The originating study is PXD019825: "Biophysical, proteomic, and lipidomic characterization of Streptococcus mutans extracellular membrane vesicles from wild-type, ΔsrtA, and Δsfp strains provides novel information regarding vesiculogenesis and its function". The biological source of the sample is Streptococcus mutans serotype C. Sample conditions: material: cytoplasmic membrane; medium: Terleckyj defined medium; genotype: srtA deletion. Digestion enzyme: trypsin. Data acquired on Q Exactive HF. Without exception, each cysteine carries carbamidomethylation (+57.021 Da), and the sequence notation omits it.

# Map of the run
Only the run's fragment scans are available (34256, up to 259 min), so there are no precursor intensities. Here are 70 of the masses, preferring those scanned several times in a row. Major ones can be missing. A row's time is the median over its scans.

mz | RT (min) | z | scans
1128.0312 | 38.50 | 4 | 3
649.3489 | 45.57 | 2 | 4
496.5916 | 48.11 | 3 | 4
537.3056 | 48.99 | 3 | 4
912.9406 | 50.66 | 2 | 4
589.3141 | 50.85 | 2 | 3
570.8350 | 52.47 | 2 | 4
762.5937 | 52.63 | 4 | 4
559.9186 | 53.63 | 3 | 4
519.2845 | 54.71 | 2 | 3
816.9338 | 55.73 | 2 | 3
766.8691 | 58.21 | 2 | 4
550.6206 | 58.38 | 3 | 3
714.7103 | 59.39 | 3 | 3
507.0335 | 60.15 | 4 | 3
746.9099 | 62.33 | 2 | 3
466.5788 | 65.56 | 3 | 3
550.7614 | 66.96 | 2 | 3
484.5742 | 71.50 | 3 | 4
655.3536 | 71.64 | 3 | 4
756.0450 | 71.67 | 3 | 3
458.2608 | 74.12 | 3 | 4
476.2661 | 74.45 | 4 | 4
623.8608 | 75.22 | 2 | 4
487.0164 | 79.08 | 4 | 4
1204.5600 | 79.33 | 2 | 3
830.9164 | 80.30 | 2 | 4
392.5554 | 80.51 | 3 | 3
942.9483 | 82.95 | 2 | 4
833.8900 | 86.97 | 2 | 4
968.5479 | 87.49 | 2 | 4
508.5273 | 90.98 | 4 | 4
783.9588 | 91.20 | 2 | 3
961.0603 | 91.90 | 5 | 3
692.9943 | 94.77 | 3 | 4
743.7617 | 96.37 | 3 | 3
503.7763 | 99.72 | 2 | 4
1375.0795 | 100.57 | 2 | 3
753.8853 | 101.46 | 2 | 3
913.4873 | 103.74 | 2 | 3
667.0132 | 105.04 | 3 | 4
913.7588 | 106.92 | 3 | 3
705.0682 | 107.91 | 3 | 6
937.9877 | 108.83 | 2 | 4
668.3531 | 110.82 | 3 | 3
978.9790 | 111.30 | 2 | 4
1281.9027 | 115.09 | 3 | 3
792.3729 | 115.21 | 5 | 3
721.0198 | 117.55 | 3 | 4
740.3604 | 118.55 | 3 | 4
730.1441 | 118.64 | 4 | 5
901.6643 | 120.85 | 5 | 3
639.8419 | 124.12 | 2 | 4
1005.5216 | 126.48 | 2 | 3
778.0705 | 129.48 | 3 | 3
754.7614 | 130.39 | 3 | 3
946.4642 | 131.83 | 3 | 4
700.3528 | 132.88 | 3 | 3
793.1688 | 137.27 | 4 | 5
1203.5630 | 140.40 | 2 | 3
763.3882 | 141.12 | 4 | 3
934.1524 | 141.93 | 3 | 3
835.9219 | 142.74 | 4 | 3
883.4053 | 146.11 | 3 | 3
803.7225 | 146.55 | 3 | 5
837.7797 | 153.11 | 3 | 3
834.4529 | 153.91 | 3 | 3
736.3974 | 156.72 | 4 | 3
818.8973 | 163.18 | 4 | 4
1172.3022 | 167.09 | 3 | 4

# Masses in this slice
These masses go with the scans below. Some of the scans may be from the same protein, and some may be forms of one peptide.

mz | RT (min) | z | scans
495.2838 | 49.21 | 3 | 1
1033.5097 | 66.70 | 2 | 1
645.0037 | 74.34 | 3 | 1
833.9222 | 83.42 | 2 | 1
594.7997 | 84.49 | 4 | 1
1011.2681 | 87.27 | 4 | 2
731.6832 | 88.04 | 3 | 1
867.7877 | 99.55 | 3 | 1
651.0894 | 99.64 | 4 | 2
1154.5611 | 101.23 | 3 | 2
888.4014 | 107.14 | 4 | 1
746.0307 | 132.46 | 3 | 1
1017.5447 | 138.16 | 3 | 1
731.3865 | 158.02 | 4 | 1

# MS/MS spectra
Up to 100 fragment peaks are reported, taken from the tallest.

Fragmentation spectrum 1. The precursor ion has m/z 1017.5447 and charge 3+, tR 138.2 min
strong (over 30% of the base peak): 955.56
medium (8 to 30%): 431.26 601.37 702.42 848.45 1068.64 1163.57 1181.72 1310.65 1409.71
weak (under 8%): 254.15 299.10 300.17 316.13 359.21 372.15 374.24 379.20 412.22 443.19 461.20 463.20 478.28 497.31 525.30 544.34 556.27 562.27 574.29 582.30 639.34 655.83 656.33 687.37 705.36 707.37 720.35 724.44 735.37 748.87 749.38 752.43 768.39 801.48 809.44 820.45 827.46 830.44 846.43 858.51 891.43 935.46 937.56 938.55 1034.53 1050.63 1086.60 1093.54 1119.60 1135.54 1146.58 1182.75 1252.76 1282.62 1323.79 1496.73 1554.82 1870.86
ID: KVGADTYIWEFVSGSSAALLPGVTGIGGLGK - 0.99
Assignments:
254.15,PGV internal
300.17,IW internal
316.13,WE internal
374.24,y4
412.22,PGVTG internal
431.26,y5
463.20,WEF internal
478.28,y11^2+
525.30,PGVTGI internal
544.34,y6
562.27,WEFV internal
601.37,y7
655.83,b11^2+
656.33,b11^2+ M+1
702.42,y8
705.36,b12^2+
707.37,a7
735.37,b7
748.87,b13^2+
749.38,b13^2+ M+1
768.39,b14-H2O^2+
801.48,y9
820.45,a8
830.44,b8-H2O
848.45,b8
858.51,y10
891.43,b17-NH3^2+
935.46,b18^2+
937.56,y11-H2O
955.56,y11
1034.53,b9
1050.63,y12-H2O
1068.64,y12
1163.57,b10
1181.72,y13
1252.76,y14
1310.65,b11
1323.79,y15
1409.71,b12
1496.73,b13

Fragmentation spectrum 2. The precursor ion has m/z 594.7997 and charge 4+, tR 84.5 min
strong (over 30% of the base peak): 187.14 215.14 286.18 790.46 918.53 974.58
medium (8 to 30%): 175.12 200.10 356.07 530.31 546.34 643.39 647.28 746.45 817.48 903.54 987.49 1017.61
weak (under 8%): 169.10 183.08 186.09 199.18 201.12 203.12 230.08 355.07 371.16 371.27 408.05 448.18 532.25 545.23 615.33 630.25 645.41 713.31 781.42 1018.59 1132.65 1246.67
ID: AQANFDPASDINDVTATVSGVRK - 0.99
Assignments:
183.08,b2-NH3
200.10,b2
371.16,DPAS internal
448.18,ANFD internal
532.25,b5
546.34,y5
615.33,y12-NH3^2+
630.25,b6-NH3
645.41,y6
647.28,b6
746.45,y7
781.42,y15^2+
817.48,y8
918.53,y9
987.49,y19-H2O^2+
1017.61,y10
1132.65,y11
1246.67,y12
Looks chimeric with: TIAIFINQLR, charge 2, m/z 594.86; its peaks: y1 175.12, b2 215.14, b3 286.18, y4 530.31, y5 643.39, y6 790.46, y7 903.54, y8 974.58

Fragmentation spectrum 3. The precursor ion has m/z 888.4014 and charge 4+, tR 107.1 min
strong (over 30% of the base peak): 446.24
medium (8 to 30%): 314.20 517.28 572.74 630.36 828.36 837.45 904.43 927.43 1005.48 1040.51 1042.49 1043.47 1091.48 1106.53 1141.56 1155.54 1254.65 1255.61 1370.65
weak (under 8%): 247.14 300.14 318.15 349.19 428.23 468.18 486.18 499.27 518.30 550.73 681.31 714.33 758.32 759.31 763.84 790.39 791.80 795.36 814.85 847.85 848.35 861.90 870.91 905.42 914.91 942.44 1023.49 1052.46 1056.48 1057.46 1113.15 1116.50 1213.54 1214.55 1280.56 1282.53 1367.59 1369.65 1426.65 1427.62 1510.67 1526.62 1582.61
ID: GVSADNYSYDNKLNSAFNIGEQDNNQGAELM[Oxidation]R - 0.60; else another sequence or form - 0.40
Assignments:
714.33,b13^2+
814.85,b15^2+
914.91,b17-H2O^2+
1057.46,b20-NH3^2+
1427.62,b13

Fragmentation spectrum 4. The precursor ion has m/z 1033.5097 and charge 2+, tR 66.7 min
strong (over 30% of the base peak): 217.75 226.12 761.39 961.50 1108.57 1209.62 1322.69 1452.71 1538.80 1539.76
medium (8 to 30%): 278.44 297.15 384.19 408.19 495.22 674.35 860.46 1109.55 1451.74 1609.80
ID: GSSPQASEITFTVSSNGQLR - 0.99
Assignments:
226.12,PQ internal
297.15,PQA internal
384.19,SPQA internal
674.35,y6
761.39,y7
860.46,y8
961.50,y9
1108.57,y10
1209.62,y11
1322.69,y12
1451.74,y13
1538.80,y14
1609.80,y15

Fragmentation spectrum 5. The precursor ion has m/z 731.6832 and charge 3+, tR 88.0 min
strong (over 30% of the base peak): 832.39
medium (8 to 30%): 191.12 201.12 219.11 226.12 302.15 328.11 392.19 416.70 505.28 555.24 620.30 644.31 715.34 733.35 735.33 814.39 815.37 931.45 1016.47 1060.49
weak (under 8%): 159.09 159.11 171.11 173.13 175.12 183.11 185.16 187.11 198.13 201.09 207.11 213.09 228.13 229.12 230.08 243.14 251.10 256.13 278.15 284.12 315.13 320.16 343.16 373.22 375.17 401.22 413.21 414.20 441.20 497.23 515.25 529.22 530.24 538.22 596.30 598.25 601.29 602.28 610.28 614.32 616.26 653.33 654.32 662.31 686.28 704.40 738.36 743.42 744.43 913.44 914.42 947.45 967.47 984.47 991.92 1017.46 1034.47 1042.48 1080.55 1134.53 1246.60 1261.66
ID: FATVGGEAVDSVEVPDDLNMK - 0.99
Assignments:
159.11,SV-CO internal
171.11,AV internal
173.13,TV-CO internal
183.11,TV-H2O internal
187.11,SV internal
191.12,a2
201.09,EA internal
201.12,TV internal
213.09,PD internal
219.11,b2
228.13,LN internal
229.12,VE internal
278.15,y2
302.15,b3-H2O
315.13,GGEA internal
320.16,b3
328.11,PDD internal
343.16,DLN internal
375.17,y3-NH3
392.19,y3
401.22,b4-H2O
416.70,y7^2+
441.20,EVPD internal
505.28,y4
515.25,b6-H2O
555.24,PDDLN internal
620.30,y5
644.31,b7-H2O
662.31,b7
686.28,PDDLNM internal
715.34,b8-H2O
733.35,b8
735.33,y6
815.37,y7-NH3
832.39,y7
913.44,y8-H2O
914.42,y8-NH3
931.45,y8
947.45,b10
1016.47,b11-H2O
1034.47,b11
1042.48,y9-H2O
1060.49,y9
1246.60,y11

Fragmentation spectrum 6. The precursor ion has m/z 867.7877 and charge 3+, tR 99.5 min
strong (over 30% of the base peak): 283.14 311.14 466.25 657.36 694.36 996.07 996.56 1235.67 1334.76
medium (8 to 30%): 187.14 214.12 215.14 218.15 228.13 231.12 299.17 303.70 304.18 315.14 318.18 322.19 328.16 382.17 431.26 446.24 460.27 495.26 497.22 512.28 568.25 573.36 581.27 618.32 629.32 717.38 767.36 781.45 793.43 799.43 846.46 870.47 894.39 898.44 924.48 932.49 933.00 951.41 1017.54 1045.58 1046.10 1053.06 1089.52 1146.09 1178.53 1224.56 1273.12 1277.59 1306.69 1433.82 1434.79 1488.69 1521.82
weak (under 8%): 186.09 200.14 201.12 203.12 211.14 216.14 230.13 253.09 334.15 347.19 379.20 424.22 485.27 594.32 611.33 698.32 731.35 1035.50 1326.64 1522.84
ID: YFWAGIGDGISKAPEVEHAILEAK - 0.90
Assignments:
200.14,y2-H2O
201.12,y2-NH3
218.15,y2
228.13,GIG internal
283.14,a2
299.17,AGIG internal
311.14,b2
315.14,WAG internal
322.19,HAI internal
347.19,y3
460.27,y4
497.22,b3
568.25,b4
573.36,y5
618.32,y11^2+
781.45,y7
846.46,y16^2+
932.49,y18^2+
1017.54,y20^2+
1053.06,y21^2+
1146.09,y22^2+
1235.67,y11
1306.69,y12
1434.79,y13
1521.82,y14

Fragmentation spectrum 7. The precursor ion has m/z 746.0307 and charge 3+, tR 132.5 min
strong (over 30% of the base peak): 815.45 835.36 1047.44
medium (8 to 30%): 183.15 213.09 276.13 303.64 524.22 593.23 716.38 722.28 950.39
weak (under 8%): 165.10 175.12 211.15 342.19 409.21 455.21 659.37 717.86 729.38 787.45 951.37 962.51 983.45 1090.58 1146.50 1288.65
ID: MPILGFGVFQVPDLEECER - 0.99
Assignments:
175.12,y1
183.15,PI-CO internal
211.15,PI internal
213.09,PD internal
276.13,FQ internal
342.19,b3
455.21,PDLE internal
524.22,y8^2+
593.23,y4
716.38,b7
722.28,y5
815.45,b8
835.36,y6
950.39,y7
962.51,b9
1047.44,y8
1090.58,b10

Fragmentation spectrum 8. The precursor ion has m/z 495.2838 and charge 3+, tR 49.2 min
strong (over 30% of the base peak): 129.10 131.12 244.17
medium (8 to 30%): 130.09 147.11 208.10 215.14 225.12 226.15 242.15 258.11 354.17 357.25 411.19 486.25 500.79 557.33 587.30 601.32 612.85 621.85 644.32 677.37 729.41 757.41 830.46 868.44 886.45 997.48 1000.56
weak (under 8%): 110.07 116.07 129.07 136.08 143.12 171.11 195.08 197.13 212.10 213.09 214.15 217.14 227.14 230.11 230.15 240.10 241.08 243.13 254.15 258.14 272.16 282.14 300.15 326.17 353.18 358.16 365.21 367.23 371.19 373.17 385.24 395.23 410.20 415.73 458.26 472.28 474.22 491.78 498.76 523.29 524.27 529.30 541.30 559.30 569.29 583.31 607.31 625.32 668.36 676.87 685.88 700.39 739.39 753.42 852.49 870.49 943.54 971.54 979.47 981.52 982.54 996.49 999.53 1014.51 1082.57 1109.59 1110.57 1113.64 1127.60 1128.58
ID: LQELGLTKEDIPK - 0.99
Assignments:
129.10,y1-H2O
130.09,y1-NH3
143.12,LG-CO internal
147.11,y1
171.11,LG internal
197.13,LT-H2O internal
214.15,a2
215.14,LT internal
225.12,b2-NH3
226.15,y2-H2O
227.14,y2-NH3
230.11,QE-CO internal
230.15,TK internal
240.10,QE-H2O internal
242.15,b2
243.13,EL internal
244.17,y2
254.15,GLT-H2O internal
258.11,QE internal
272.16,GLT internal
282.14,ELG-H2O internal
300.15,ELG internal
326.17,DIP internal
353.18,b3-H2O
354.17,b3-NH3
357.25,y3
358.16,EDI internal
365.21,y6^2+
371.19,b3
373.17,KED internal
385.24,LGLT internal
415.73,y7^2+
472.28,y4
474.22,TKED internal
486.25,KEDI internal
491.78,y9-H2O^2+
500.79,y9^2+
523.29,b5-H2O
524.27,b5-NH3
541.30,b5
557.33,y10^2+
583.31,y5-H2O
601.32,y5
612.85,y11-H2O^2+
621.85,y11^2+
676.87,y12-H2O^2+
677.37,y12-NH3^2+
685.88,y12^2+
729.41,y6
830.46,y7
943.54,y8
1000.56,y9
1109.59,b10-H2O
1110.57,b10-NH3
1113.64,y10
1127.60,b10

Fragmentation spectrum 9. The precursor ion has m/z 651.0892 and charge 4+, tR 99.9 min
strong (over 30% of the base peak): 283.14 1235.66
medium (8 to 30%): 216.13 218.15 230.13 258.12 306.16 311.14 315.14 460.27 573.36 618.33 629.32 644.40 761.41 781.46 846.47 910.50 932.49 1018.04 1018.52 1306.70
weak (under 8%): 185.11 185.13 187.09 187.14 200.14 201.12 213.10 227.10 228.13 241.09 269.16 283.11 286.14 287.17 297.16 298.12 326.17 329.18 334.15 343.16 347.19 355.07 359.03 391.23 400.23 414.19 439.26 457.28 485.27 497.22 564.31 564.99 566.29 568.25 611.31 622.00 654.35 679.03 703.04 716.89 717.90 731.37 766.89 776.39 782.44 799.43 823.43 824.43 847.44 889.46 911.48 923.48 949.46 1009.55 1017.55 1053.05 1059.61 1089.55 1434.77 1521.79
The same neutral mass as scan 6, in a different charge state and at about the same time. Recurring here: that scan's y11, y11^2+, y12, y13, y16^2+, y18^2+, y20^2+ and y21^2+.
ID: YFWAGIGDGISKAPEVEHAILEAK - 0.99
Assignments:
185.13,AI internal
200.14,y2-H2O
201.12,y2-NH3
216.13,SK internal
218.15,y2
227.10,PE internal
228.13,GIG internal
230.13,WA-CO internal
258.12,WA internal
283.14,a2
286.14,IGD internal
306.16,FW-CO internal
311.14,b2
329.18,y3-H2O
334.15,FW internal
343.16,GIGD internal
347.19,y3
391.23,y7^2+
460.27,y4
497.22,b3
568.25,b4
573.36,y5
618.33,y11^2+
622.00,y18^3+
644.40,y6
717.90,y13^2+
761.41,y14^2+
781.46,y7
846.47,y16^2+
910.50,y8
923.48,y18-H2O^2+
932.49,y18^2+
1009.55,y9
1017.55,y20^2+
1053.05,y21^2+
1235.66,y11
1306.70,y12
1434.77,y13

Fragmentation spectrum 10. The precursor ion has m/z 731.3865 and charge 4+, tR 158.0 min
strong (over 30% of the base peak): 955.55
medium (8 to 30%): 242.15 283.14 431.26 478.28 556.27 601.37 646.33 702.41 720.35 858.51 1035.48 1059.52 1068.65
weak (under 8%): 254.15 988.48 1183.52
Against scan 1, the neutral mass is about 128.10 Da lighter. The peaks in common include that scan's y5, y7, y8, y10, y11, y11^2+ and y12. Moved by the same mass: that scan's b8 to 720.35 (b7 here), b10 to 1035.48 (b9 here).
ID: VGADTYIWEFVSGSSAALLPGVTGIGGLGK - 0.90
Assignments:
254.15,PGV internal
431.26,y5
478.28,y11^2+
601.37,y7
702.41,y8
720.35,b7
858.51,y10
955.55,y11
1035.48,b9
1068.65,y12

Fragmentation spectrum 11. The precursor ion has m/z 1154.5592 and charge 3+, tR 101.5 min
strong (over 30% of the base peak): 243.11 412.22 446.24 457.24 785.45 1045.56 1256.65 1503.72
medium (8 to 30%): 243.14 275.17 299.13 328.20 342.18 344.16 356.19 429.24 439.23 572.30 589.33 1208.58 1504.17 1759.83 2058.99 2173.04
ID: GGQLTPIMFTGSVDGEIDYSHPNPYPVSLNKQ - 0.90
Assignments:
243.11,b3
243.14,NK internal
275.17,y2
328.20,a4
342.18,PIM internal
356.19,b4
429.24,a5
439.23,b5-H2O
457.24,b5
572.30,y5-NH3
589.33,y5
785.45,y7
1045.56,y9
1208.58,y22^2+
1256.65,y11
2173.04,y19

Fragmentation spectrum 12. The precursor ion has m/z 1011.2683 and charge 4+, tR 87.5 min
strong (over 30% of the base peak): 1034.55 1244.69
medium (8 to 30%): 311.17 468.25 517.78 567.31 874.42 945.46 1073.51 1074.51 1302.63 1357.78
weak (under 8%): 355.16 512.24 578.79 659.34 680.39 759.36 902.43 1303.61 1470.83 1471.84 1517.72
ID: KATEQTSQAQTQSQSQAEQSNPNVILPIPQELVGTYK - 0.90
Assignments:
311.17,PNV internal
355.16,PQE internal
468.25,y4
517.78,y9^2+
567.31,y5
578.79,b11-H2O^2+
659.34,b6
680.39,y6
759.36,b14^2+
874.42,b8
902.43,b17^2+
945.46,b9
1034.55,y9
1073.51,b10
1074.51,b20^2+
1244.69,y11
1302.63,b12
1357.78,y12
1470.83,y13
1471.84,y13 M+1
1517.72,b14

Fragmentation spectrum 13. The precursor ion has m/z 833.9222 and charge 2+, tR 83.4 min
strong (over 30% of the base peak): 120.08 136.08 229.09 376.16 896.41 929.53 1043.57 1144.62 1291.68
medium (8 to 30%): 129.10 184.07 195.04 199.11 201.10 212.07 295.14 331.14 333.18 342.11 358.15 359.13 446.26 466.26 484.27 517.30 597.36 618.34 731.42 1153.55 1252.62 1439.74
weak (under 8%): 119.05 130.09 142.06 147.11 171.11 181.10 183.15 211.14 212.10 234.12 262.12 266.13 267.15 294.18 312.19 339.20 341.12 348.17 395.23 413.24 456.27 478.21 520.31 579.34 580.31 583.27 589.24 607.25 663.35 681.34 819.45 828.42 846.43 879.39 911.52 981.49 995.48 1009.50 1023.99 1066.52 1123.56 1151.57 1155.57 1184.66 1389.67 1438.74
ID: NNFFTNPTLTAIGEK - 0.99
Assignments:
120.08,imm(F)
129.10,y1-H2O
130.09,y1-NH3
147.11,y1
171.11,IG internal
181.10,PT-H2O internal
199.11,PT internal
201.10,a2
212.07,b2-NH3
212.10,NP internal
229.09,b2
234.12,NF-CO internal
262.12,NF internal
267.15,FF-CO internal
294.18,PTL-H2O internal
295.14,FF internal
312.19,PTL internal
333.18,y3
348.17,a3
358.15,b3-H2O
359.13,b3-NH3
376.16,b3
413.24,PTLT internal
446.26,y4
484.27,PTLTA internal
517.30,y5
597.36,PTLTAI internal
607.25,b5-NH3
618.34,y6
731.42,y7
911.52,y9-H2O
929.53,y9
1043.57,y10
1144.62,y11
1291.68,y12
1438.74,y13

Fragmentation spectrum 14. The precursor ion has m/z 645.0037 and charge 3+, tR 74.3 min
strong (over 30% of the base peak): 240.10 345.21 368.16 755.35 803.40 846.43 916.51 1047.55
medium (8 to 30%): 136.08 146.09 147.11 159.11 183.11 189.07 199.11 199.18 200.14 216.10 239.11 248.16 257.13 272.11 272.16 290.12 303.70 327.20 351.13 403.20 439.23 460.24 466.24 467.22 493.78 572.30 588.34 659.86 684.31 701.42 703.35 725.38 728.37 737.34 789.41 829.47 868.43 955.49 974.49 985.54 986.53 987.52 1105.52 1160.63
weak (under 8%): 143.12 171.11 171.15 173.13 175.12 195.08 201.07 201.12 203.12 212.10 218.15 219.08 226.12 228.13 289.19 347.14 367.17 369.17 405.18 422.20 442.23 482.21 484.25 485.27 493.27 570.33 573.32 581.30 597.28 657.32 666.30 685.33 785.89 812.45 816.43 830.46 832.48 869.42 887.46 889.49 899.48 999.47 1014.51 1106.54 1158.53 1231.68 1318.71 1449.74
ID: QQQVMSAIMSQIKDPTK - 0.99
Assignments:
147.11,y1
171.11,PT-CO internal
199.11,PT internal
200.14,QV-CO internal
201.07,MS-H2O internal
216.10,SQ internal
219.08,MS internal
228.13,QV internal
239.11,b2-H2O
240.10,b2-NH3
248.16,y2
257.13,b2
272.11,MSA-H2O internal
272.16,SAI internal
290.12,MSA internal
327.20,y3-H2O
345.21,y3
347.14,MSQ internal
367.17,b3-H2O
368.16,b3-NH3
403.20,MSAI internal
442.23,y4-H2O
460.24,y4
466.24,b4-H2O
467.22,b4-NH3
484.25,b4
485.27,QIKD internal
570.33,y5-H2O
572.30,y10-NH3^2+
588.34,y5
597.28,b5-H2O
659.86,y12^2+
684.31,b6-H2O
701.42,y6
725.38,y13^2+
755.35,b7-H2O
785.89,b14-H2O^2+
812.45,y7-NH3
829.47,y7
868.43,b8-H2O
869.42,b8-NH3
899.48,y8-NH3
916.51,y8
1047.55,y9
1160.63,y10
1231.68,y11
1318.71,y12
1449.74,y13

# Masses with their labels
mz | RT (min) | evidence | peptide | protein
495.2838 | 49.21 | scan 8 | LQELGLTKEDIPK | Glycerol dehydrogenase (A0AAX1K409)
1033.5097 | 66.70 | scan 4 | GSSPQASEITFTVSSNGQLR | a variant or close relative of Uncharacterized protein (Q8DVI5)
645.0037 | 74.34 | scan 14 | QQQVMSAIMSQIKDPTK | Regulatory protein MsrR (A0AAX1K4H7)
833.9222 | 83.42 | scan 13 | NNFFTNPTLTAIGEK | a variant or close relative of Aldo/keto reductase (A0AAX1K4W7)
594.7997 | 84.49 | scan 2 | AQANFDPASDINDVTATVSGVRK | Uncharacterized protein (Q8DVI5)
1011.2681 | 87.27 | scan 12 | KATEQTSQAQTQSQSQAEQSNPNVILPIPQELVGTYK | Uncharacterized protein (Q8DVI5)
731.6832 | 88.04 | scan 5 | FATVGGEAVDSVEVPDDLNMK | Regulatory protein MsrR (A0AAX1K4H7)
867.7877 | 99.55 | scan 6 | YFWAGIGDGISKAPEVEHAILEAK | Glycerol dehydrogenase (A0AAX1K409)
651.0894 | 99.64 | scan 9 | YFWAGIGDGISKAPEVEHAILEAK | Glycerol dehydrogenase (A0AAX1K409)
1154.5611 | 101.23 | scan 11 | GGQLTPIMFTGSVDGEIDYSHPNPYPVSLNKQ | Uncharacterized protein (Q8DVI5)
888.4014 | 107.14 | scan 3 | GVSADNYSYDNKLNSAFNIGEQDNNQGAELM[Oxidation]R (uncertain) | Regulatory protein MsrR (A0AAX1K4H7), if the peptide is right
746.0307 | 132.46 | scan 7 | MPILGFGVFQVPDLEECER | Aldo/keto reductase (A0AAX1K4W7)
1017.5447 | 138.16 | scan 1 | KVGADTYIWEFVSGSSAALLPGVTGIGGLGK | Uncharacterized protein (Q8DVI5)
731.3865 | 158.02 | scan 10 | VGADTYIWEFVSGSSAALLPGVTGIGGLGK | Uncharacterized protein (Q8DVI5)

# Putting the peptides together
- Scans 1, 2, 4, 10, 11 and 12: 6 peptides of Uncharacterized protein (SMU_503c, Q8DVI5) or of its close relatives.
- Scans 5 and 14: 2 peptides of Regulatory protein MsrR (IGS65_004160, A0AAX1K4H7). These scans cover residues 307-327 and 368-384 of its 462 residues. Scan 3 may belong here too.
- Scans 6, 8 and 9: 2 peptides of Glycerol dehydrogenase (IGS65_001785, A0AAX1K409). These scans cover residues 163-186 and 316-328 of its 363 residues.
- Scans 7 and 13: 2 peptides of Aldo/keto reductase (IGS65_004615, A0AAX1K4W7) or of its close relatives.